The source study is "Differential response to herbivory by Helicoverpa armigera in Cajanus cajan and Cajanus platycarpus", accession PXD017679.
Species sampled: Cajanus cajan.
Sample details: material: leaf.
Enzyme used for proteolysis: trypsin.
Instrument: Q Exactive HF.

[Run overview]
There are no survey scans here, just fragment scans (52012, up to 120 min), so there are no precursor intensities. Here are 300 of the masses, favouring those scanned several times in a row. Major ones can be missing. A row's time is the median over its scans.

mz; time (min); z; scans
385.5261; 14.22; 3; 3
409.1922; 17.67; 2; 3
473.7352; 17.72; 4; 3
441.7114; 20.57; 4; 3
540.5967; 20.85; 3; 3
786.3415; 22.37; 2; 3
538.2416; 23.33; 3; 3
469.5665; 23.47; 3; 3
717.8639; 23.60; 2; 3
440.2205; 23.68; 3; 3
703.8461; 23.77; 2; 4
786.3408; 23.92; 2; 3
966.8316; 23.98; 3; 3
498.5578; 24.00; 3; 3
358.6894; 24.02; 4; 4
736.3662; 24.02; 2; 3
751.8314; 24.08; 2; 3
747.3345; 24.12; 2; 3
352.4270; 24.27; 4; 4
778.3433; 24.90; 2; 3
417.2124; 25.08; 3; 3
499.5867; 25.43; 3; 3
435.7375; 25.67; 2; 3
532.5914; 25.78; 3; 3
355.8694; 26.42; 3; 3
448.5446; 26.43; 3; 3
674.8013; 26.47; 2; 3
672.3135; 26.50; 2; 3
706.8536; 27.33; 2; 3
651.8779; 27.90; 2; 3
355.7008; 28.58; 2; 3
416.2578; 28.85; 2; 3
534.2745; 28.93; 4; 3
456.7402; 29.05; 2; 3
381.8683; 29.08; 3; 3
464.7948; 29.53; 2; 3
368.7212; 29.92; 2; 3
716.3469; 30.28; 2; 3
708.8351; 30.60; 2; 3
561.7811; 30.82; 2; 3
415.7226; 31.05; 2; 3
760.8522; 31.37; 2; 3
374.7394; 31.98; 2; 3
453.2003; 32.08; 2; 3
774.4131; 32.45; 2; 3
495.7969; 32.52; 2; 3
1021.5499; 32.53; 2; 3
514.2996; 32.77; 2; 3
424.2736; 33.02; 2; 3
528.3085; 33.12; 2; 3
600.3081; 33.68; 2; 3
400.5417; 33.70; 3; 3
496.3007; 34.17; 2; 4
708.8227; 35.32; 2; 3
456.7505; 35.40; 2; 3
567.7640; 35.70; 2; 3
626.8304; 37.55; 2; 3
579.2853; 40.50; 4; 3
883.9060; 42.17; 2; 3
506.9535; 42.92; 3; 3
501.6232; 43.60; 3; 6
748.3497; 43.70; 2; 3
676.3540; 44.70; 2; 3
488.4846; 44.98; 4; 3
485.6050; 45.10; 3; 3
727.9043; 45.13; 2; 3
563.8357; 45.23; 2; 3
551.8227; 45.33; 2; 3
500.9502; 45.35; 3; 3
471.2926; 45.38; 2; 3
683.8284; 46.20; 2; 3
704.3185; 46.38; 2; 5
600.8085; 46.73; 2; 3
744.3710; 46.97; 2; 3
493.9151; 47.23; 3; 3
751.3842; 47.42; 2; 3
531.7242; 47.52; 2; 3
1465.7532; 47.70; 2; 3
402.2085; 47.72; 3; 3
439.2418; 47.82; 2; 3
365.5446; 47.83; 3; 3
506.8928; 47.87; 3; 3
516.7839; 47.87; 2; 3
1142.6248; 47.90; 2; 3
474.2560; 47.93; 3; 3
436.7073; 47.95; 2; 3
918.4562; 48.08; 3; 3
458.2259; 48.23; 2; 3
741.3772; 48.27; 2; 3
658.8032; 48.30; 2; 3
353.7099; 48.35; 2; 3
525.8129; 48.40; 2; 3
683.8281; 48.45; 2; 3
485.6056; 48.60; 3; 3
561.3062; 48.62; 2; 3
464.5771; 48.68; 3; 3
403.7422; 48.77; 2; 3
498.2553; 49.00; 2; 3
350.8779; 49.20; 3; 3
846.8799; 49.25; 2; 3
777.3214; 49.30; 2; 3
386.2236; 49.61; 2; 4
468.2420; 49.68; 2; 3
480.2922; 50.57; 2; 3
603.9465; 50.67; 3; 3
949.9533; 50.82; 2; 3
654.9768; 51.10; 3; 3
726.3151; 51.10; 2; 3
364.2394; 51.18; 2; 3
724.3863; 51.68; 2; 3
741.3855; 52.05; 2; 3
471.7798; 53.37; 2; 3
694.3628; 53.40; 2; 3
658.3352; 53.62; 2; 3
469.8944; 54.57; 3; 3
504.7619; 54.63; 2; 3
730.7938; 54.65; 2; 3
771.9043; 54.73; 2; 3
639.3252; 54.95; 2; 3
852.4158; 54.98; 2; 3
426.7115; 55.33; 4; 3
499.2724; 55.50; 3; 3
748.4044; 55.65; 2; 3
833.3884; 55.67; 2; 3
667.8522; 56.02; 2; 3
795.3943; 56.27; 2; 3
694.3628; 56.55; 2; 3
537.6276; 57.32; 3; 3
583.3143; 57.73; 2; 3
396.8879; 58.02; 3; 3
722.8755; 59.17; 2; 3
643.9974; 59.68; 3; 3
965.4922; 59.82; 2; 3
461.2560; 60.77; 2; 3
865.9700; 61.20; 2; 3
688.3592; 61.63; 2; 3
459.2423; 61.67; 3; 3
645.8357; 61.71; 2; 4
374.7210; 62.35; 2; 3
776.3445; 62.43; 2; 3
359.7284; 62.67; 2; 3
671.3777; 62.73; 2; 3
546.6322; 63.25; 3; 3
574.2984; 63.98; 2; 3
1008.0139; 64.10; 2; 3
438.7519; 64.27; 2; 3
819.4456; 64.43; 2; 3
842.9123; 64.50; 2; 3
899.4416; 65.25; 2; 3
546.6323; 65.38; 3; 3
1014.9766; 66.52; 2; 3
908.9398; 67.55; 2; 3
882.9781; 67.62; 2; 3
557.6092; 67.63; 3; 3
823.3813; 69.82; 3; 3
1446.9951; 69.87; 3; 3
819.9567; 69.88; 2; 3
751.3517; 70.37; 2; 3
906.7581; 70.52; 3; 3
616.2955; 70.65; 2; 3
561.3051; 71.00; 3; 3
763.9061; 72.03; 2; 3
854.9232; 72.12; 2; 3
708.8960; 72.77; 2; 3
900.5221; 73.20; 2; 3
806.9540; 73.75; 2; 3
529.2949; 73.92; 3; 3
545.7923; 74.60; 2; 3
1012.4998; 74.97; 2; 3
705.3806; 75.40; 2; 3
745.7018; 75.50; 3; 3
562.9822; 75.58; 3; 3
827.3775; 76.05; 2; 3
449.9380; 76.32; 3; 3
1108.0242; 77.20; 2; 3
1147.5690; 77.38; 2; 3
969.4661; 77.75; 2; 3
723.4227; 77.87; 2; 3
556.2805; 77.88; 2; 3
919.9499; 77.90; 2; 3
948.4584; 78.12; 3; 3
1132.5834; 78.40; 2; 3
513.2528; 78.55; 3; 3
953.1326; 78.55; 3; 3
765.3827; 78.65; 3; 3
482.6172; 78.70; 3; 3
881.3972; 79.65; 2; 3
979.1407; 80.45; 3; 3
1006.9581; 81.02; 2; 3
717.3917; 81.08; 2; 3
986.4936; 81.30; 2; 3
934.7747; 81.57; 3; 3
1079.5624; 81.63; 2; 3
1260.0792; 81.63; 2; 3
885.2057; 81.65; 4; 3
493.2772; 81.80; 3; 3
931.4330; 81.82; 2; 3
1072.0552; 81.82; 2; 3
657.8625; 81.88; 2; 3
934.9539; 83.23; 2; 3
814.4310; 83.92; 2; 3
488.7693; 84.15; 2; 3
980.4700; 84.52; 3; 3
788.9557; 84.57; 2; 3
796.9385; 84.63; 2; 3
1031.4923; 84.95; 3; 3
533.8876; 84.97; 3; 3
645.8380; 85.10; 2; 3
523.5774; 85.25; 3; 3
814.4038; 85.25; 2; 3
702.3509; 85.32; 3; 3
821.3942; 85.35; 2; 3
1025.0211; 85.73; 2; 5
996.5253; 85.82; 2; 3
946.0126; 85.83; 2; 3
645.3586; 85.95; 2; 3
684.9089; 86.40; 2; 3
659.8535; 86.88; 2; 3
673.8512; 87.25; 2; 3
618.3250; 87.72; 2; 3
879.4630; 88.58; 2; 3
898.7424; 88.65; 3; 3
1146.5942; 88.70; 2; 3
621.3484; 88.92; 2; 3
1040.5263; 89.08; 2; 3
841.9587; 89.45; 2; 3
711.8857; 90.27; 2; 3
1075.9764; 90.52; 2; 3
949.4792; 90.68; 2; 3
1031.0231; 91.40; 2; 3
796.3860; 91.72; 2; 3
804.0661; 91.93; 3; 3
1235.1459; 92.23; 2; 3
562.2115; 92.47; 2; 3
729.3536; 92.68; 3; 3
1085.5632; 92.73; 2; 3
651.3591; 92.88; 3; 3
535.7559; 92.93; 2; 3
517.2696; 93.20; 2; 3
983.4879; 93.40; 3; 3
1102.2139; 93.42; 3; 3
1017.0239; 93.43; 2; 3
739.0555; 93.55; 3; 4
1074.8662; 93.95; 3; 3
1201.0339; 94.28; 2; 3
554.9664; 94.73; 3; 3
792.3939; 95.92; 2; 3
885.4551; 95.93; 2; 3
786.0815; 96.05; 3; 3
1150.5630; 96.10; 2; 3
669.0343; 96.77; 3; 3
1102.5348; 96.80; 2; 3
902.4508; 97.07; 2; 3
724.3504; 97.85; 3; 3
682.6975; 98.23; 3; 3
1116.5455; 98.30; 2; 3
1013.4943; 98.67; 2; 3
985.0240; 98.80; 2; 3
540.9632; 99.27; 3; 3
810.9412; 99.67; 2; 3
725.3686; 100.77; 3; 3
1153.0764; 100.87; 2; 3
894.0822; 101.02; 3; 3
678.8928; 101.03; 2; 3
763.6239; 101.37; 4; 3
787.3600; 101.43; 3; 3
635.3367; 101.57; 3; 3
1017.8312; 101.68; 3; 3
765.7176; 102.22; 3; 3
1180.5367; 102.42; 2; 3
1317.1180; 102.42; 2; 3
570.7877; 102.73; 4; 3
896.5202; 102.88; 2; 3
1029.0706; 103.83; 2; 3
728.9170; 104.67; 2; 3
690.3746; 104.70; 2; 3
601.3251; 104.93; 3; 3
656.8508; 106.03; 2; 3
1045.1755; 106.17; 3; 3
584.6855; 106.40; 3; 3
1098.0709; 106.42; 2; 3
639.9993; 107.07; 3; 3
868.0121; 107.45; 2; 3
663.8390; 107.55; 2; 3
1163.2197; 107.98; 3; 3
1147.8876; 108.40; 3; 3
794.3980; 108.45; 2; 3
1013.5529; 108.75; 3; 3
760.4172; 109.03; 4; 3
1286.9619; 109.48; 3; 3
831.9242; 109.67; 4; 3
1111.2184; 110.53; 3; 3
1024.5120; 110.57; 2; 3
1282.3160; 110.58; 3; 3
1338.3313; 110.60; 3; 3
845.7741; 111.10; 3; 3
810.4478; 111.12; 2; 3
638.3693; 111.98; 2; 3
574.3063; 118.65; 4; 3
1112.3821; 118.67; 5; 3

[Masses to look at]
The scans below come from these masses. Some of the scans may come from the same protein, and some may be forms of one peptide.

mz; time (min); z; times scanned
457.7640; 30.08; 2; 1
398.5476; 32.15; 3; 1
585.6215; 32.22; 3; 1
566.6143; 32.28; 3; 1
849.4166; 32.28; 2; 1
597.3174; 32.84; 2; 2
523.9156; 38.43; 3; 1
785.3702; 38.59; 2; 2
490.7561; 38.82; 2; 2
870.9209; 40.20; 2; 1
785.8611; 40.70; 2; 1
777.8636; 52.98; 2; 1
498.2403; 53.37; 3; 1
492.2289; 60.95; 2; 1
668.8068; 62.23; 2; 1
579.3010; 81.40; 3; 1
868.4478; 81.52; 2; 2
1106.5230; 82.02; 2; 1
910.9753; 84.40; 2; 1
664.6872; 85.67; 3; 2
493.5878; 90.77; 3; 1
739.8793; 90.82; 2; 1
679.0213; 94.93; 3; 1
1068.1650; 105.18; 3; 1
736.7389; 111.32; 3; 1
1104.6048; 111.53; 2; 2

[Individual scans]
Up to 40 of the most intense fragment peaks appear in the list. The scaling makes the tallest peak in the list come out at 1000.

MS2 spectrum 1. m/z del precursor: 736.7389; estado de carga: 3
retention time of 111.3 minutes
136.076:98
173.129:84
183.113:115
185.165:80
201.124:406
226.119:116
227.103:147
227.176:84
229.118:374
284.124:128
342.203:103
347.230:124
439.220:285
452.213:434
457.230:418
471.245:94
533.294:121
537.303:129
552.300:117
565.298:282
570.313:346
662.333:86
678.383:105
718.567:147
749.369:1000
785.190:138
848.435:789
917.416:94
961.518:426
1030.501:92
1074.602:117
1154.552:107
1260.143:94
Fragment ions:
- 347.23: y3+
- 533.29: y5+
- 662.33: y6+
- 749.37: y7+
- 848.44: y8+
- 961.52: y9+
- 1074.60: y10+
- 229.12: b2+
- 342.20: b3+
- 457.23: b4+
- 570.31: b5+
- 439.22: b4-H2O+
- 552.30: b5-H2O+
- 201.12: a2+
- 226.12: internal PAG
- 227.10: internal PE
- 227.18: internal II
- 284.12: internal GPE
- 452.21: internal PAGPE
- 565.30: internal PAGPEL
Assignment: EVIDIIPAGPELLVSEGESIK
Conf.: high
Runners-up: none

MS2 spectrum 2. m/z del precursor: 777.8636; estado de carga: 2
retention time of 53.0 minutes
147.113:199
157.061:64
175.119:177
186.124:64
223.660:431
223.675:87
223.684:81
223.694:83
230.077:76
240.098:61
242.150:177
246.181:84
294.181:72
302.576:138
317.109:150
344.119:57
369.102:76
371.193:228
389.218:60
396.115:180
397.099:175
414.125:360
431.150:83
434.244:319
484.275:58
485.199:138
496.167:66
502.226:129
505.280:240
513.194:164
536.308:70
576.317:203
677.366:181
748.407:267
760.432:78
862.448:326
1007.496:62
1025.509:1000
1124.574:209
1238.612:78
Fragment ions:
- 147.11: y1+
- 246.18: y2+
- 434.24: y4+
- 505.28: y5+
- 576.32: y6+
- 677.37: y7+
- 748.41: y8+
- 862.45: y9+
- 1025.51: y10+
- 1124.57: y11+
- 1238.61: y12+
- 317.11: b3+
- 431.15: b4+
- 1007.50: y10-H2O+
- 414.13: b4-NH3+
- 513.19: b5-NH3+
- 230.08: internal N[Deamidated]N
- 344.12: internal N[Deamidated]NN
Assignment: SN[Deamidated]NNVYNATAAGMVK
Conf.: fairly high
Runners-up: SNN[Deamidated]NVYNATAAGMVK, very low

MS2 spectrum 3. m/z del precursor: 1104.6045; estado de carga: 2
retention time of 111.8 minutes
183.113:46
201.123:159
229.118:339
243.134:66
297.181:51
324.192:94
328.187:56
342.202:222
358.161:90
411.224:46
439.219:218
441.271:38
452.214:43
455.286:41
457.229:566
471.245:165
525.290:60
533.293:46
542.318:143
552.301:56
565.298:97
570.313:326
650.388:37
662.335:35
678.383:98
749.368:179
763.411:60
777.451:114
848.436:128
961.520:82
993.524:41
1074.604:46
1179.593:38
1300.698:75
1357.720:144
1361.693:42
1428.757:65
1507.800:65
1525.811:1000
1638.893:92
Same neutral mass as scan 1, at another charge and at about the same time. Shared peaks include scan 1's b4+, b5+, y5+, y6+, y7+, y8+, y9+ and y10+.
Fragment ions:
- 533.29: y5+
- 662.34: y6+
- 749.37: y7+
- 848.44: y8+
- 961.52: y9+
- 1074.60: y10+
- 1300.70: y12+
- 1357.72: y13+
- 1428.76: y14+
- 1525.81: y15+
- 763.41: y15++
- 1638.89: y16+
- 229.12: b2+
- 342.20: b3+
- 457.23: b4+
- 570.31: b5+
- 1507.80: y15-H2O+
- 324.19: b3-H2O+
- 439.22: b4-H2O+
- 552.30: b5-H2O+
- 201.12: a2+
- 542.32: a5+
- 243.13: internal EL
- 328.19: internal VID
- 441.27: internal VIDI
- 452.21: internal PAGPE
- 455.29: internal IDII
- 565.30: internal PAGPEL
Assignment: EVIDIIPAGPELLVSEGESIK
Conf.: high
Runners-up: none

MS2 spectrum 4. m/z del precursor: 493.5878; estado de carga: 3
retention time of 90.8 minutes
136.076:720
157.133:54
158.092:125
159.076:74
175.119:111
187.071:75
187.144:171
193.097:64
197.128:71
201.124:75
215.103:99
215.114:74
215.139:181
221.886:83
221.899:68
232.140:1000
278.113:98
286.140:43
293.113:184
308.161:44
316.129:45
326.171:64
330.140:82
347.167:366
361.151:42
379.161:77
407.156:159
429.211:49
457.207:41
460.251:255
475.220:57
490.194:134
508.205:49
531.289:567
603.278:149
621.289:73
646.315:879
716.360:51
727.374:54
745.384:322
Fragment ions:
- 175.12: y1+
- 232.14: y2+
- 347.17: y3+
- 460.25: y4+
- 531.29: y5+
- 646.32: y6+
- 745.38: y7+
- 278.11: b3+
- 407.16: b4+
- 621.29: b6+
- 158.09: y1-NH3+
- 215.11: y2-NH3+
- 330.14: y3-NH3+
- 727.37: y7-H2O+
- 603.28: b6-H2O+
- 716.36: b7-H2O+
- 379.16: a4+
- 159.08: internal DA-CO
- 187.07: internal DA
- 187.14: internal IT-CO
- 197.13: internal IT-H2O
- 215.10: internal VD
- 215.14: internal IT
- 286.14: internal VDA
- 293.11: internal YE
- 136.08: Imm-Y
Assignment: GGYEITIVDALDGR
Conf.: high
Runners-up: none

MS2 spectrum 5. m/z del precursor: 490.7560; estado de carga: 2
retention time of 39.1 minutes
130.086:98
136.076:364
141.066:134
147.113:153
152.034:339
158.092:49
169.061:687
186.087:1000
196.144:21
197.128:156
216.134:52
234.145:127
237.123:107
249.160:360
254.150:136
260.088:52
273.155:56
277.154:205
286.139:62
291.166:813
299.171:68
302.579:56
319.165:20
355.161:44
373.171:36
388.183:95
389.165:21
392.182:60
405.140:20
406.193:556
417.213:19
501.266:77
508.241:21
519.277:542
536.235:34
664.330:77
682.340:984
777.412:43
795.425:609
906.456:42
Fragment ions:
- 147.11: y1+
- 234.15: y2+
- 291.17: y3+
- 406.19: y4+
- 519.28: y5+
- 682.34: y6+
- 795.43: y7+
- 186.09: b2+
- 299.17: b3+
- 130.09: y1-NH3+
- 216.13: y2-H2O+
- 273.16: y3-H2O+
- 388.18: y4-H2O+
- 389.17: y4-NH3+
- 501.27: y5-H2O+
- 664.33: y6-H2O+
- 777.41: y7-H2O+
- 906.46: y8-NH3+
- 169.06: b2-NH3+
- 158.09: a2+
- 249.16: internal IY-CO
- 260.09: internal DGS
- 277.15: internal IY
- 286.14: internal LDG
- 373.17: internal LDGS
- 392.18: internal YLD
- 136.08: Imm-Y
Assignment: GQIYLDGSK
Conf.: high
Runners-up: none

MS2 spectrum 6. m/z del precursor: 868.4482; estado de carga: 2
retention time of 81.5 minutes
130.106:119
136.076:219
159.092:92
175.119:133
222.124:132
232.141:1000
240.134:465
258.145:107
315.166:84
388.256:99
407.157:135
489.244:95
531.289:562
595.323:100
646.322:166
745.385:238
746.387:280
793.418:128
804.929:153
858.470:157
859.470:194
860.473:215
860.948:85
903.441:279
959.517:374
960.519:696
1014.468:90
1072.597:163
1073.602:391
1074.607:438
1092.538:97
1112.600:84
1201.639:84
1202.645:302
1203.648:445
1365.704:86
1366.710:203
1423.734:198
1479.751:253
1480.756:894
Against scan 4, this peptide measures about 257.14 Da heavier. The peaks in common include scan 4's y1+, y2+, y5+, y6+ and y7+.
Fragment ions:
- 175.12: y1+
- 232.14: y2+
- 531.29: y5+
- 646.32: y6+
- 745.39: y7+
- 858.47: y8+
- 959.52: y9+
- 1072.60: y10+
- 1201.64: y11+
- 258.15: b2+
- 315.17: b3+
- 240.13: b2-H2O+
- 407.16: internal GGYE
- 136.08: Imm-Y
Assignment: EKGGYEITIVDALDGR
Conf.: high
Runners-up: none

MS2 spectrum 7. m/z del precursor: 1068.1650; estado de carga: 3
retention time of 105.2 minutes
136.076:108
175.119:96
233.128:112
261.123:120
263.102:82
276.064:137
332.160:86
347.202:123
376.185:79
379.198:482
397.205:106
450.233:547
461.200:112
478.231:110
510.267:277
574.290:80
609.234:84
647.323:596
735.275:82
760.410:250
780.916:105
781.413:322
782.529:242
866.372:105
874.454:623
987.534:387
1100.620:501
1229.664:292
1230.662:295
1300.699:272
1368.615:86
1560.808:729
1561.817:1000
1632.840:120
Fragment ions:
- 175.12: y1+
- 347.20: y3+
- 510.27: y4+
- 647.32: y5+
- 760.41: y6+
- 874.45: y7+
- 987.53: y8+
- 1100.62: y9+
- 1229.66: y10+
- 1300.70: y11+
- 1560.81: y13+
- 780.92: y13++
- 478.23: b5+
- 866.37: b8+
- 735.28: b7-H2O+
- 450.23: a5+
- 233.13: internal PY-CO
- 261.12: internal PY
- 276.06: internal C[Carbamidomethyl]D
- 332.16: internal APY
- 461.20: internal EAPY
- 574.29: internal PYAEL
- 136.08: Imm-Y
- 1230.66: y10+ 13C
- 1561.82: y13+ 13C
Assignment: SGLGYC[Carbamidomethyl]DIAEGFGDEAPYAELINIHYTAR
Conf.: fairly high
Runners-up: none

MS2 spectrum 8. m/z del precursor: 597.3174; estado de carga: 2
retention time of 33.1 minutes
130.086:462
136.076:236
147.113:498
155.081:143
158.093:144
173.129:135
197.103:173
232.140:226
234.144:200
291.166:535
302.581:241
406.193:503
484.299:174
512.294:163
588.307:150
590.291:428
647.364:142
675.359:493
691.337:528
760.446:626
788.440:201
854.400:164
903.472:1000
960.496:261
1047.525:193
Against scan 5, the neutral mass is about 213.12 Da heavier. The peaks in common include that scan's y1+, y2+, y3+ and y4+. Shifted by that mass: scan 5's b3+ to 512.29 (b5+ here).
Fragment ions:
- 147.11: y1+
- 234.14: y2+
- 291.17: y3+
- 406.19: y4+
- 512.29: b5+
- 675.36: b6+
- 788.44: b7+
- 903.47: b8+
- 960.50: b9+
- 1047.53: b10+
- 130.09: y1-NH3+
- 197.10: b2-NH3+
- 484.30: a5+
- 647.36: a6+
- 760.45: a7+
- 588.31: parent-H2O++
- 136.08: Imm-Y
Assignment: GRGQIYLDGSK
Conf.: high
Runners-up: none

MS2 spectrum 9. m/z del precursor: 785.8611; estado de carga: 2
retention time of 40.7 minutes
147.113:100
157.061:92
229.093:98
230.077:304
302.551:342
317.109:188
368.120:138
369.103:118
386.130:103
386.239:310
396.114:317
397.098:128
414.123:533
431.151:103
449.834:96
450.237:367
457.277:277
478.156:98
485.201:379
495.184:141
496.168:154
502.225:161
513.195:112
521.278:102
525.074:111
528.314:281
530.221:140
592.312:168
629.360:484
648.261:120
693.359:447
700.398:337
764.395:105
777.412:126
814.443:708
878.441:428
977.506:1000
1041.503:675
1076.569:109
Against scan 2, the neutral mass is about 15.99 Da heavier. Recurring here: scan 2's b3+, b4+ and y1+. Moved by the same mass: that scan's y4+ to 450.24, y5+ to 521.28, y6+ to 592.31, y7+ to 693.36, y8+ to 764.40.
Fragment ions:
- 147.11: y1+
- 450.24: y4+
- 521.28: y5+
- 592.31: y6+
- 693.36: y7+
- 764.40: y8+
- 878.44: y9+
- 1041.50: y10+
- 317.11: b3+
- 431.15: b4+
- 530.22: b5+
- 386.24: y4-CH4SO+
- 457.28: y5-CH4SO+
- 528.31: y6-CH4SO+
- 629.36: y7-CH4SO+
- 700.40: y8-CH4SO+
- 814.44: y9-CH4SO+
- 977.51: y10-CH4SO+
- 1076.57: y11-CH4SO+
- 414.12: b4-NH3+
- 513.20: b5-NH3+
- 502.23: a5+
Assignment: SN[Deamidated]NNVYNATAAGM[Oxidation]VK
Conf.: medium
Runners-up: SNN[Deamidated]NVYNATAAGM[Oxidation]VK, very low

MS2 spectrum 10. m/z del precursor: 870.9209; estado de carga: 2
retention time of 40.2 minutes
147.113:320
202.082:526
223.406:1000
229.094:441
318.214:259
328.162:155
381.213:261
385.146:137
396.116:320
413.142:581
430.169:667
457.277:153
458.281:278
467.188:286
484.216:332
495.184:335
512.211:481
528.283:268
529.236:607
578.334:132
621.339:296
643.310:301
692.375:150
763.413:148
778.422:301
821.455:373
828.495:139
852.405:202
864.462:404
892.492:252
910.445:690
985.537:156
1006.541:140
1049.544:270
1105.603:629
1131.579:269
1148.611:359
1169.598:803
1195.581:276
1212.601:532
Fragment ions:
- 147.11: y1+
- 318.21: y2+
- 621.34: y5+
- 692.38: y6+
- 763.41: y7+
- 864.46: y8+
- 1049.54: y10+
- 1212.60: y11+
- 202.08: b2+
- 430.17: b4+
- 529.24: b5+
- 985.54: y10-CH4SO+
- 1148.61: y11-CH4SO+
- 1195.58: y11-NH3+
- 413.14: b4-NH3+
- 512.21: b5-NH3+
- 328.16: internal NNV
Assignment: SNNNVYNATAAGM[Oxidation]VK[Carbamyl]K
Conf.: fairly high
Runners-up: SNNNVYNATAAGM[Oxidation]VKK[Carbamyl], very low

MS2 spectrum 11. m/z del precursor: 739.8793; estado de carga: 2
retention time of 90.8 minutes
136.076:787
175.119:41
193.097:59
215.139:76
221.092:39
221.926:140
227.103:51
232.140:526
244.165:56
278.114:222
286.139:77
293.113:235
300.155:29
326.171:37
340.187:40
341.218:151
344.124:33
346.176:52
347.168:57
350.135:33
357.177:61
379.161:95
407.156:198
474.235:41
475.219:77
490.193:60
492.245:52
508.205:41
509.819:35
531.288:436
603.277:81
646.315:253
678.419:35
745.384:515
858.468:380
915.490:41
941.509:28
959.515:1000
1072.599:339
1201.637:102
The same neutral mass as scan 4, in a different charge state and at about the same time. Recurring here: that scan's b3+, b4+, y1+, y2+, y3+, y5+, y6+ and y7+.
Fragment ions:
- 175.12: y1+
- 232.14: y2+
- 347.17: y3+
- 531.29: y5+
- 646.32: y6+
- 745.38: y7+
- 858.47: y8+
- 959.52: y9+
- 1072.60: y10+
- 1201.64: y11+
- 278.11: b3+
- 407.16: b4+
- 941.51: y9-H2O+
- 603.28: b6-H2O+
- 379.16: a4+
- 193.10: internal GY-CO
- 215.14: internal IT
- 221.09: internal GY
- 286.14: internal VDA
- 293.11: internal YE
- 300.16: internal DAL
- 350.14: internal GYE
- 357.18: internal ALDG
- 136.08: Imm-Y
Assignment: GGYEITIVDALDGR
Conf.: high
Runners-up: none

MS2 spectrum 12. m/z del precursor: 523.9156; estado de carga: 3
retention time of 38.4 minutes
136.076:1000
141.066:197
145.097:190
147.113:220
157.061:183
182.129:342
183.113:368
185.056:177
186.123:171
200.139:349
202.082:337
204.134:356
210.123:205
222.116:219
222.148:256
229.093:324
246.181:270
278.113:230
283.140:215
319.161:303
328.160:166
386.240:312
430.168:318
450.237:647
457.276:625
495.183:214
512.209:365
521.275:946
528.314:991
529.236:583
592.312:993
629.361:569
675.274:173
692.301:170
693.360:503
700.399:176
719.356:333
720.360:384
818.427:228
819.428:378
Relative to scan 10, this peptide measures about 171.10 Da lighter. The peaks in common include scan 10's b2+, b4+, b5+ and y1+. Shifted by that mass: scan 10's y5+ to 450.24 (y4+ here), y6+ to 521.28 (y5+ here), y7+ to 592.31 (y6+ here), y8+ to 693.36 (y7+ here).
Fragment ions:
- 147.11: y1+
- 246.18: y2+
- 450.24: y4+
- 521.28: y5+
- 592.31: y6+
- 693.36: y7+
- 202.08: b2+
- 430.17: b4+
- 529.24: b5+
- 692.30: b6+
- 386.24: y4-CH4SO+
- 457.28: y5-CH4SO+
- 528.31: y6-CH4SO+
- 629.36: y7-CH4SO+
- 700.40: y8-CH4SO+
- 185.06: b2-NH3+
- 512.21: b5-NH3+
- 675.27: b6-NH3+
- 229.09: internal NN
- 278.11: internal YN
- 328.16: internal NNV
- 136.08: Imm-Y
Assignment: SNNNVYNATAAGM[Oxidation]VK
Conf.: high
Runners-up: none

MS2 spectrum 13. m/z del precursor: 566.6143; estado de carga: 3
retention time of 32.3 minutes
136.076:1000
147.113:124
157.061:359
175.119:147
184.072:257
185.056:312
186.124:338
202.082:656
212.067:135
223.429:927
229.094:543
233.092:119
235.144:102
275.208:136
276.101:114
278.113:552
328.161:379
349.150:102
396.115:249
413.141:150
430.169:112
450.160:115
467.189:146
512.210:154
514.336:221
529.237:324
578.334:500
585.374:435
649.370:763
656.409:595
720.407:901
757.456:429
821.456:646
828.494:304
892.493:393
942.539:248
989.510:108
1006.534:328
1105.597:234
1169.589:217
Against scan 10, this peptide measures about 43.01 Da lighter. Recurring here: scan 10's b2+, b4+, b5+ and y1+. Moved by the same mass: that scan's y2+ to 275.21, y5+ to 578.33, y6+ to 649.37, y7+ to 720.41, y8+ to 821.46.
Fragment ions:
- 147.11: y1+
- 275.21: y2+
- 578.33: y5+
- 649.37: y6+
- 720.41: y7+
- 821.46: y8+
- 892.49: y9+
- 1006.53: y10+
- 1169.59: y11+
- 202.08: b2+
- 430.17: b4+
- 529.24: b5+
- 514.34: y5-CH4SO+
- 585.37: y6-CH4SO+
- 656.41: y7-CH4SO+
- 757.46: y8-CH4SO+
- 828.49: y9-CH4SO+
- 942.54: y10-CH4SO+
- 989.51: y10-NH3+
- 1105.60: y11-CH4SO+
- 184.07: b2-H2O+
- 185.06: b2-NH3+
- 413.14: b4-NH3+
- 512.21: b5-NH3+
- 229.09: internal NN
- 276.10: internal AGM[Oxidation]
- 278.11: internal YN
- 328.16: internal NNV
- 349.15: internal YNA
- 136.08: Imm-Y
Assignment: SNNNVYNATAAGM[Oxidation]VKK
Conf.: high
Runners-up: none

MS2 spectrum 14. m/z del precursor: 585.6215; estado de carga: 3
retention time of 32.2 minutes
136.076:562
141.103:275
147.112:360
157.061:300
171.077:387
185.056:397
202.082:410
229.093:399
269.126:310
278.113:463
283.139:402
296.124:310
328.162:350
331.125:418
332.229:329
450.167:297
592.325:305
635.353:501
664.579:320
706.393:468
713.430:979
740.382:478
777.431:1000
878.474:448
Fragment ions:
- 147.11: y1+
- 332.23: y2+
- 635.35: y5+
- 706.39: y6+
- 777.43: y7+
- 878.47: y8+
- 202.08: b2+
- 713.43: y7-CH4SO+
- 185.06: b2-NH3+
- 229.09: internal NN
- 278.11: internal YN
- 328.16: internal NNV
- 136.08: Imm-Y
Assignment: SNNNVYNATAAGM[Oxidation]VK[Carbamidomethyl]K
Conf.: low
Runners-up: none

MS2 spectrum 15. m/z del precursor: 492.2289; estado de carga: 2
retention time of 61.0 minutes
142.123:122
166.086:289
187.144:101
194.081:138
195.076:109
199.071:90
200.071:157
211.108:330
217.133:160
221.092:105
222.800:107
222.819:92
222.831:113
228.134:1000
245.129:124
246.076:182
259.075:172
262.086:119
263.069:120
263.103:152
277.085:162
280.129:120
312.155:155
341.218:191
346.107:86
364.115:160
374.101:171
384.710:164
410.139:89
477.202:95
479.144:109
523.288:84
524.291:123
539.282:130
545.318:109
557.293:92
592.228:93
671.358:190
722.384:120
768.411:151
Fragment ions:
- 166.09: y1+
- 280.13: y2+
- 228.13: b2+
- 341.22: b3+
- 557.29: b5+
- 263.10: y2-NH3+
- 410.14: y3-NH3+
- 211.11: b2-NH3+
- 539.28: b5-H2O+
- 346.11: internal SEM[Oxidation]-H2O
- 364.12: internal SEM[Oxidation]
- 477.20: internal LSEM[Oxidation]
Assignment: VQLSEM[Oxidation]NF
Conf.: high
Runners-up: none

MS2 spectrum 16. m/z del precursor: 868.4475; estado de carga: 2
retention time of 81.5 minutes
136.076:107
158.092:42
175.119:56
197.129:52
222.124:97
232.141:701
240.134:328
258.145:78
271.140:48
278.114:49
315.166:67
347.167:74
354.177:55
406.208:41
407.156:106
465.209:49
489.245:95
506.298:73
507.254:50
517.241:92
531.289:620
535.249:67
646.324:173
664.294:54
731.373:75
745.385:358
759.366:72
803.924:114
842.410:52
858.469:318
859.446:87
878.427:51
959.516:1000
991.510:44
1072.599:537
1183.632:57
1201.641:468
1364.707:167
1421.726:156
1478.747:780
The same precursor as scan 6 and at about the same time. The peaks in common include scan 6's y1+, y2+, y5+, y7+, y8+, y9+, y10+ and y11+.
Fragment ions:
- 175.12: y1+
- 232.14: y2+
- 347.17: y3+
- 531.29: y5+
- 745.39: y7+
- 858.47: y8+
- 959.52: y9+
- 1072.60: y10+
- 1201.64: y11+
- 1364.71: y12+
- 1421.73: y13+
- 1478.75: y14+
- 803.92: y15++
- 258.15: b2+
- 315.17: b3+
- 535.25: b5+
- 664.29: b6+
- 878.43: b8+
- 991.51: b9+
- 158.09: y1-NH3+
- 1183.63: y11-H2O+
- 240.13: b2-H2O+
- 354.18: b4-H2O+
- 517.24: b5-H2O+
- 759.37: b7-H2O+
- 507.25: a5+
- 859.45: parent-H2O++
- 278.11: internal GGY
- 406.21: internal KGGY
- 407.16: internal GGYE
- 136.08: Imm-Y
Assignment: EKGGYEITIVDALDGR
Conf.: high
Runners-up: none

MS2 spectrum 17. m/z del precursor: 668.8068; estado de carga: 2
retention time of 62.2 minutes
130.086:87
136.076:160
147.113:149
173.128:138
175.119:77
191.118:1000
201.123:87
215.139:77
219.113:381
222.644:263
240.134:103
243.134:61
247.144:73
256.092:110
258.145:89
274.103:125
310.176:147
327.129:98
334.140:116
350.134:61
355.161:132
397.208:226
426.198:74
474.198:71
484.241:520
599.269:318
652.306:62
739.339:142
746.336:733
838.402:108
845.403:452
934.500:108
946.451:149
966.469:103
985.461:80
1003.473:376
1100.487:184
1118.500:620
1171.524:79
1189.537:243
Fragment ions:
- 147.11: y1+
- 310.18: y2+
- 397.21: y3+
- 484.24: y4+
- 599.27: y5+
- 746.34: y6+
- 845.40: y7+
- 946.45: y8+
- 1003.47: y9+
- 1118.50: y10+
- 1189.54: y11+
- 219.11: b2+
- 334.14: b3+
- 130.09: y1-NH3+
- 985.46: y9-H2O+
- 1100.49: y10-H2O+
- 1171.52: y11-H2O+
- 474.20: b5-H2O+
- 191.12: a2+
- 173.13: internal TV-CO
- 201.12: internal TV
- 240.13: internal GTV-H2O
- 247.14: internal VF
- 256.09: internal DGT-H2O
- 258.15: internal GTV
- 274.10: internal DGT
- 350.13: internal FDS
- 136.08: Imm-Y
Assignment: FADGTVFDSSYK
Conf.: high
Runners-up: none

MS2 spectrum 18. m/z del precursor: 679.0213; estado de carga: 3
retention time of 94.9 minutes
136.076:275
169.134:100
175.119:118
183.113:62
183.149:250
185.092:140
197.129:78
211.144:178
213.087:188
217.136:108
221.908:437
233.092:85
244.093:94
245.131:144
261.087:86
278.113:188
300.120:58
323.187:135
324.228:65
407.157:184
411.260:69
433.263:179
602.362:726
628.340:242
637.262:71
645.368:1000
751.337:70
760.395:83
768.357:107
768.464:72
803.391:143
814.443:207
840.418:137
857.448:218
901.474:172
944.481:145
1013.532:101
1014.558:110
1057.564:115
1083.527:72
Fragment ions:
- 175.12: y1+
- 645.37: y5+
- 323.19: y5++
- 760.40: y6+
- 857.45: y7+
- 944.48: y8+
- 1057.56: y9+
- 278.11: b2+
- 407.16: b3+
- 768.36: b6+
- 628.34: y5-NH3+
- 840.42: y7-NH3+
- 261.09: b2-NH3+
- 751.34: b6-NH3+
- 183.15: internal PI-CO
- 185.09: internal SP
- 211.14: internal PI
- 213.09: internal PD
- 244.09: internal NE
- 300.12: internal SPD
- 324.23: internal PIL
- 411.26: internal PILS
- 136.08: Imm-Y
Assignment: YNEITFPILSPDPTTK[Carbamyl]R
Conf.: fairly high
Runners-up: none

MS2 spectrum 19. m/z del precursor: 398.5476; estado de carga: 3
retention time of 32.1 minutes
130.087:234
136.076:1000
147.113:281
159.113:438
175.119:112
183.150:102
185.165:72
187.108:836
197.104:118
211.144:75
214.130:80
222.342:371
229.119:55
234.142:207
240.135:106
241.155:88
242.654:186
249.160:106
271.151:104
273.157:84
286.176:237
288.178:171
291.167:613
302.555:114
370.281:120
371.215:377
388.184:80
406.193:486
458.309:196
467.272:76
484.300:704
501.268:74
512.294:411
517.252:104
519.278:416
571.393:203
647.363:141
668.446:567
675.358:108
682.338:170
The same neutral mass as scan 8, at another charge. The peaks in common include that scan's b5+, b6+, y1+, y2+, y3+ and y4+.
Fragment ions:
- 147.11: y1+
- 234.14: y2+
- 291.17: y3+
- 406.19: y4+
- 519.28: y5+
- 682.34: y6+
- 214.13: b2+
- 271.15: b3+
- 512.29: b5+
- 675.36: b6+
- 130.09: y1-NH3+
- 273.16: y3-H2O+
- 388.18: y4-H2O+
- 501.27: y5-H2O+
- 197.10: b2-NH3+
- 484.30: a5+
- 647.36: a6+
- 229.12: internal LD
- 136.08: Imm-Y
Assignment: GRGQIYLDGSK
Conf.: high
Runners-up: none

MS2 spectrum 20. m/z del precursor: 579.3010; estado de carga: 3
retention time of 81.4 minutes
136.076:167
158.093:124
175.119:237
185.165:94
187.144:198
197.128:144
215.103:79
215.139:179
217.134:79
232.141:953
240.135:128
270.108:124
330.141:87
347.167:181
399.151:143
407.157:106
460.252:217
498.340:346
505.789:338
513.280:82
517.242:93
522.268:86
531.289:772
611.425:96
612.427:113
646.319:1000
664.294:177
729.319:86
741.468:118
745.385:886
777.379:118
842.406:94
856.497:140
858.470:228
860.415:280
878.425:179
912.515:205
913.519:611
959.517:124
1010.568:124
Same neutral mass as scan 6, at another charge and at about the same time. Shared peaks include scan 6's y1+, y2+, y5+, y6+, y7+, y8+ and y9+.
Fragment ions:
- 175.12: y1+
- 232.14: y2+
- 347.17: y3+
- 460.25: y4+
- 531.29: y5+
- 646.32: y6+
- 745.39: y7+
- 858.47: y8+
- 959.52: y9+
- 664.29: b6+
- 777.38: b7+
- 878.43: b8+
- 158.09: y1-NH3+
- 330.14: y3-NH3+
- 513.28: y5-H2O+
- 240.14: b2-H2O+
- 517.24: b5-H2O+
- 860.42: b8-H2O+
- 187.14: internal IT-CO
- 197.13: internal IT-H2O
- 215.10: internal VD
- 215.14: internal IT
- 407.16: internal GGYE
- 136.08: Imm-Y
Assignment: EKGGYEITIVDALDGR
Conf.: high
Runners-up: none

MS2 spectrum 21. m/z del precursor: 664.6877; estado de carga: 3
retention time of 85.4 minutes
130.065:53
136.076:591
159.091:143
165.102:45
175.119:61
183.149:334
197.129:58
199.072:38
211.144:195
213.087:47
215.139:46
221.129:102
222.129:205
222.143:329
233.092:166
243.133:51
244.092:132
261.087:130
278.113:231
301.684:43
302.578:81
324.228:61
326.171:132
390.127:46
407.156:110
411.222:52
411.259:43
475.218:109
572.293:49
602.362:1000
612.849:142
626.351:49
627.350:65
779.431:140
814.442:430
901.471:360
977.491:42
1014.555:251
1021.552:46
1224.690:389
Relative to scan 18, the neutral mass is about 43.00 Da lighter. Shared peaks include scan 18's b2+, b3+ and y1+. Moved by the same mass, divided by the ion's charge: scan 18's y5+ to 602.36, y5++ to 301.68, y7+ to 814.44, y8+ to 901.47, y9+ to 1014.56.
Fragment ions:
- 175.12: y1+
- 602.36: y5+
- 301.68: y5++
- 814.44: y7+
- 901.47: y8+
- 1014.56: y9+
- 1224.69: y11+
- 612.85: y11++
- 278.11: b2+
- 407.16: b3+
- 261.09: b2-NH3+
- 390.13: b3-NH3+
- 183.15: internal PI-CO
- 197.13: internal IT-H2O
- 211.14: internal PI
- 213.09: internal PD
- 215.14: internal IT
- 243.13: internal EI
- 244.09: internal NE
- 324.23: internal PIL
- 411.26: internal PILS
- 136.08: Imm-Y
Assignment: YNEITFPILSPDPTTKR
Conf.: high
Runners-up: none

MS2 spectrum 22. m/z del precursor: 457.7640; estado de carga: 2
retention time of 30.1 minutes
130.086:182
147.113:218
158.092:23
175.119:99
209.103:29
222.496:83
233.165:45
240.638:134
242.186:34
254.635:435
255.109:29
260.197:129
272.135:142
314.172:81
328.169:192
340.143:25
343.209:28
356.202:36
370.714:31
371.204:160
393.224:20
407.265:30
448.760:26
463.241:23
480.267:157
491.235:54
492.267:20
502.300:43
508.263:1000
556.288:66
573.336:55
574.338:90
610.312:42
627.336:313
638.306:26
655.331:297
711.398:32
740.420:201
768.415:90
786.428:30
Fragment ions:
- 147.11: y1+
- 260.20: y2+
- 407.27: y3+
- 272.14: b2+
- 371.20: b3+
- 508.26: b4+
- 254.64: b4++
- 655.33: b5+
- 328.17: b5++
- 768.42: b6+
- 130.09: y1-NH3+
- 242.19: y2-H2O+
- 255.11: b2-NH3+
- 491.24: b4-NH3+
- 638.31: b5-NH3+
- 343.21: a3+
- 480.27: a4+
- 627.34: a5+
- 740.42: a6+
- 448.76: parent-H2O++
Assignment: RDVHFLK
Conf.: high
Runners-up: none

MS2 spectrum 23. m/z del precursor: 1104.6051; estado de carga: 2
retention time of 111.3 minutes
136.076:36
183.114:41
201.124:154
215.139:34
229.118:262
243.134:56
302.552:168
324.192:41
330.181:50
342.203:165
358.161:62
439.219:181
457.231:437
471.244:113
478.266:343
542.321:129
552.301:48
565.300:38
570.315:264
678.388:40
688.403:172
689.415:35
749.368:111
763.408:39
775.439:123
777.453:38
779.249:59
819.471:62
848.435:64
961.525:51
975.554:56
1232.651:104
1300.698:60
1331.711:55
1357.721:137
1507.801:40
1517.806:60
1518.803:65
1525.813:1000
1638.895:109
Same neutral mass as scan 1, at another charge and at about the same time. Recurring here: that scan's b2+, b3+, b4+, b5+, y7+, y8+ and y9+.
Fragment ions:
- 749.37: y7+
- 848.44: y8+
- 961.53: y9+
- 1300.70: y12+
- 1357.72: y13+
- 1525.81: y15+
- 763.41: y15++
- 1638.90: y16+
- 229.12: b2+
- 342.20: b3+
- 457.23: b4+
- 570.32: b5+
- 1507.80: y15-H2O+
- 324.19: b3-H2O+
- 439.22: b4-H2O+
- 552.30: b5-H2O+
- 201.12: a2+
- 542.32: a5+
- 215.14: internal EL-CO
- 243.13: internal EL
- 565.30: internal PAGPEL
Assignment: EVIDIIPAGPELLVSEGESIK
Conf.: high
Runners-up: none

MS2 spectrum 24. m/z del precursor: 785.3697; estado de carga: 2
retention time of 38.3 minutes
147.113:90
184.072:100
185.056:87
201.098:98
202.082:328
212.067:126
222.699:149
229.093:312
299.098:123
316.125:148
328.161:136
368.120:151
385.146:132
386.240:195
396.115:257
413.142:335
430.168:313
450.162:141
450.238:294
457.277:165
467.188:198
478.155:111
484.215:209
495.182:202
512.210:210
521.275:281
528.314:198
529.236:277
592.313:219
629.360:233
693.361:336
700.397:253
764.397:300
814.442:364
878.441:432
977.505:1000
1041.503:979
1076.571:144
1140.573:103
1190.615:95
Same neutral mass as scan 12, at another charge and at about the same time. The peaks in common include that scan's b2+, b4+, b5+, y1+, y4+, y5+, y6+ and y7+.
Fragment ions:
- 147.11: y1+
- 450.24: y4+
- 521.28: y5+
- 592.31: y6+
- 693.36: y7+
- 764.40: y8+
- 878.44: y9+
- 1041.50: y10+
- 1140.57: y11+
- 202.08: b2+
- 316.13: b3+
- 430.17: b4+
- 529.24: b5+
- 386.24: y4-CH4SO+
- 457.28: y5-CH4SO+
- 528.31: y6-CH4SO+
- 629.36: y7-CH4SO+
- 700.40: y8-CH4SO+
- 814.44: y9-CH4SO+
- 977.51: y10-CH4SO+
- 1076.57: y11-CH4SO+
- 1190.62: y12-CH4SO+
- 184.07: b2-H2O+
- 185.06: b2-NH3+
- 299.10: b3-NH3+
- 413.14: b4-NH3+
- 512.21: b5-NH3+
- 201.10: internal NN-CO
- 229.09: internal NN
- 328.16: internal NNV
Assignment: SNNNVYNATAAGM[Oxidation]VK
Conf.: high
Runners-up: none

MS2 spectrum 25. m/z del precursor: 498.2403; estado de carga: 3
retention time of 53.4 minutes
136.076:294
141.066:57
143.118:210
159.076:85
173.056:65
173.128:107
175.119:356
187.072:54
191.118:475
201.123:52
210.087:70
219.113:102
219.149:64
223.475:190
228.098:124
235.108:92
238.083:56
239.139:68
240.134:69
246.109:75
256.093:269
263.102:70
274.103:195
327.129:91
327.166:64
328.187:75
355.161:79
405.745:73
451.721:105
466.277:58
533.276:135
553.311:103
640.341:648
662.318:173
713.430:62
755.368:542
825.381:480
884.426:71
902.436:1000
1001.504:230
Against scan 17, this peptide measures about 156.10 Da heavier. Shared peaks include scan 17's b2+. Shifted by that mass: scan 17's y2+ to 466.28 (y3+ here), y3+ to 553.31 (y4+ here), y4+ to 640.34 (y5+ here), y5+ to 755.37 (y6+ here), y6+ to 902.44 (y7+ here).
Fragment ions:
- 175.12: y1+
- 466.28: y3+
- 553.31: y4+
- 640.34: y5+
- 755.37: y6+
- 902.44: y7+
- 451.72: y7++
- 1001.50: y8+
- 219.11: b2+
- 884.43: y7-H2O+
- 191.12: a2+
- 141.07: internal GT-H2O
- 159.08: internal GT
- 173.06: internal DG
- 173.13: internal TV-CO
- 187.07: internal AD
- 201.12: internal TV
- 235.11: internal FD-CO
- 256.09: internal DGT-H2O
- 263.10: internal FD
- 274.10: internal DGT
- 136.08: Imm-Y
Assignment: FADGTVFDSSYKR
Conf.: high
Runners-up: none

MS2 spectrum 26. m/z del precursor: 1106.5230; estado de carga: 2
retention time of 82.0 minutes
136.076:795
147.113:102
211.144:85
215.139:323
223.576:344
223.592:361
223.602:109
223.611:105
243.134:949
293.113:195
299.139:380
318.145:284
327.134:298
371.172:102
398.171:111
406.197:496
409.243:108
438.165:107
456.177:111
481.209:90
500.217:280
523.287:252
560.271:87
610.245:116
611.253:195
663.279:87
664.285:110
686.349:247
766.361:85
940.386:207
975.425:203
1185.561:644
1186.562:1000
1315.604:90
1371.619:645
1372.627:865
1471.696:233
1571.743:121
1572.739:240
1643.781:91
Fragment ions:
- 147.11: y1+
- 409.24: y3+
- 523.29: y4+
- 686.35: y5+
- 975.43: y7+
- 1185.56: y9+
- 1371.62: y11+
- 1571.74: y13+
- 243.13: b2+
- 406.20: b3+
- 215.14: a2+
- 211.14: internal PL
- 293.11: internal EY
- 299.14: internal YY-CO
- 327.13: internal YY
- 371.17: internal PLC[Carbamidomethyl]
- 398.17: internal YYA
- 438.17: internal EYY-H2O
- 456.18: internal EYY
- 500.22: internal EPLC[Carbamidomethyl]
- 663.28: internal PLC[Carbamidomethyl]EY
- 136.08: Imm-Y
- 664.29: internal PLC[Carbamidomethyl]EY 13C
- 1186.56: y9+ 13C
- 1372.63: y11+ 13C
- 1572.74: y13+ 13C
Assignment: IEYYATVGEPLC[Carbamidomethyl]EYNYVK picked at isotope +1
Conf.: high
Runners-up: none

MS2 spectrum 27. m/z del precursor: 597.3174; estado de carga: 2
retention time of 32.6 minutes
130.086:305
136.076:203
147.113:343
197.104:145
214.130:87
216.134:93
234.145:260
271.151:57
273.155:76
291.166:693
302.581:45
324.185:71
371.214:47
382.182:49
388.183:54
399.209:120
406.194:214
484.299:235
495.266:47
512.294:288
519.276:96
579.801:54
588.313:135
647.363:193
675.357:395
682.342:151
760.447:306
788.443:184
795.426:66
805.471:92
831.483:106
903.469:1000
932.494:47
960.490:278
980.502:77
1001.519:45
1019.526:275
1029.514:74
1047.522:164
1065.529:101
The same precursor as scan 8. Recurring here: scan 8's b7+, b8+, b9+, b10+, y1+, y2+, y3+ and y4+.
Fragment ions:
- 147.11: y1+
- 234.15: y2+
- 291.17: y3+
- 406.19: y4+
- 519.28: y5+
- 682.34: y6+
- 795.43: y7+
- 980.50: y9+
- 214.13: b2+
- 271.15: b3+
- 399.21: b4+
- 512.29: b5+
- 675.36: b6+
- 788.44: b7+
- 903.47: b8+
- 960.49: b9+
- 1047.52: b10+
- 130.09: y1-NH3+
- 216.13: y2-H2O+
- 273.16: y3-H2O+
- 388.18: y4-H2O+
- 197.10: b2-NH3+
- 382.18: b4-NH3+
- 495.27: b5-NH3+
- 1029.51: b10-H2O+
- 371.21: a4+
- 484.30: a5+
- 647.36: a6+
- 760.45: a7+
- 932.49: a9+
- 1019.53: a10+
- 588.31: parent-H2O++
- 136.08: Imm-Y
Assignment: GRGQIYLDGSK
Conf.: high
Runners-up: none

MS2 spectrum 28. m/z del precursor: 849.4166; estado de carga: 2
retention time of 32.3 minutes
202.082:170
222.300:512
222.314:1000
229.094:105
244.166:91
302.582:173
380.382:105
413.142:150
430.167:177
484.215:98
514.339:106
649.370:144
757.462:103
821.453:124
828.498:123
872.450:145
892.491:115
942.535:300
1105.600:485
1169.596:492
Same neutral mass as scan 13, at another charge and at about the same time. Recurring here: scan 13's b2+, b4+, y6+, y8+, y9+ and y11+.
Fragment ions:
- 649.37: y6+
- 821.45: y8+
- 892.49: y9+
- 1169.60: y11+
- 202.08: b2+
- 430.17: b4+
- 828.50: y9-CH4SO+
- 942.54: y10-CH4SO+
- 1105.60: y11-CH4SO+
- 413.14: b4-NH3+
Assignment: SNNNVYNATAAGM[Oxidation]VKK
Conf.: fairly high
Runners-up: none

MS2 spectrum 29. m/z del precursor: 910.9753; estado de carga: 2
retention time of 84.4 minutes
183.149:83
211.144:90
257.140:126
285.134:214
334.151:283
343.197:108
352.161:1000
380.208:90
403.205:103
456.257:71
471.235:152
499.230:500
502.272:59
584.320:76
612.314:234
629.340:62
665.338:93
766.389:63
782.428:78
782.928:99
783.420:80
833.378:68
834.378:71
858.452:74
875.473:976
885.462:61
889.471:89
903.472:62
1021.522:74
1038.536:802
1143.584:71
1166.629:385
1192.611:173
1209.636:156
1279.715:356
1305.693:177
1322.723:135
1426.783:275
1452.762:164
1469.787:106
Fragment ions:
- 403.21: y4+
- 502.27: y5+
- 665.34: y6+
- 875.47: y8+
- 1038.54: y9+
- 1209.64: y10+
- 1322.72: y11+
- 1469.79: y12+
- 352.16: b3+
- 499.23: b4+
- 612.31: b5+
- 783.42: b6+
- 858.45: y8-NH3+
- 1192.61: y10-NH3+
- 1305.69: y11-NH3+
- 1452.76: y12-NH3+
- 334.15: b3-H2O+
- 766.39: b6-NH3+
- 471.24: a4+
- 584.32: a5+
- 183.15: internal PI-CO
- 211.14: internal PI
- 257.14: internal HF-CO
- 285.13: internal HF
Assignment: DVHFLK[Carbamyl]YPIYVGGNR
Conf.: fairly high
Runners-up: none

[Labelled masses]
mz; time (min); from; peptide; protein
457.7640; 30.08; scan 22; RDVHFLK; petA
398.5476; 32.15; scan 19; GRGQIYLDGSK; petA
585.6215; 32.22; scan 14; SNNNVYNATAAGM[Oxidation]VK[Carbamidomethyl]K (only a guess); petA, if the peptide is right
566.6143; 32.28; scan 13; SNNNVYNATAAGM[Oxidation]VKK; petA
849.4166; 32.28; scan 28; SNNNVYNATAAGM[Oxidation]VKK; petA
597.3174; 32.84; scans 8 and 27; GRGQIYLDGSK; petA
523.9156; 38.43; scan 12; SNNNVYNATAAGM[Oxidation]VK; petA
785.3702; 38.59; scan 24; SNNNVYNATAAGM[Oxidation]VK; petA
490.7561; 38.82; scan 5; GQIYLDGSK; petA
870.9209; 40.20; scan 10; SNNNVYNATAAGM[Oxidation]VK[Carbamyl]K (site uncertain); petA
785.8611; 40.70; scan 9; SN[Deamidated]NNVYNATAAGM[Oxidation]VK (site uncertain); petA
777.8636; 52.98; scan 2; SN[Deamidated]NNVYNATAAGMVK (site uncertain); petA
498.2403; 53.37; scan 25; FADGTVFDSSYKR; peptidylprolyl isomerase (A0A151RRR4)
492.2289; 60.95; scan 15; VQLSEM[Oxidation]NF; petA
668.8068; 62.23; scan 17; FADGTVFDSSYK; peptidylprolyl isomerase (A0A151RRR4)
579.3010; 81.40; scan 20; EKGGYEITIVDALDGR; petA
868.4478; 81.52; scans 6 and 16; EKGGYEITIVDALDGR; petA
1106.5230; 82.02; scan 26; IEYYATVGEPLC[Carbamidomethyl]EYNYVK picked at isotope +1; peptidylprolyl isomerase (A0A151RRR4)
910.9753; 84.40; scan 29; DVHFLK[Carbamyl]YPIYVGGNR; petA
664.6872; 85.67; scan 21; YNEITFPILSPDPTTKR; petA
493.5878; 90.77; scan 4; GGYEITIVDALDGR; petA
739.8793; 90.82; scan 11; GGYEITIVDALDGR; petA
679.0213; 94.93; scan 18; YNEITFPILSPDPTTK[Carbamyl]R; petA
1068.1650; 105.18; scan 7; SGLGYC[Carbamidomethyl]DIAEGFGDEAPYAELINIHYTAR; peptidylprolyl isomerase (A0A151RRR4)
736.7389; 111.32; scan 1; EVIDIIPAGPELLVSEGESIK; petA
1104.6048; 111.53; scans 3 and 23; EVIDIIPAGPELLVSEGESIK; petA

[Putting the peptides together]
- Scans 1, 2, 3, 4, 5, 6, 8, 9, 10, 11, 12, 13, 15, 16, 18, 19, 20, 21, 22, 23, 24, 27, 28 and 29: 11 peptides of Cytochrome f (petA, A0A1D8DAS4). These scans cover residues 158-216, 221-257 and 313-320 of its 320 residues. Scan 14 may belong here too.
- Scans 7, 17, 25 and 26: 4 peptides of peptidylprolyl isomerase (KK1_033240, A0A151RRR4). These scans cover residues 63-122 of its 204 residues.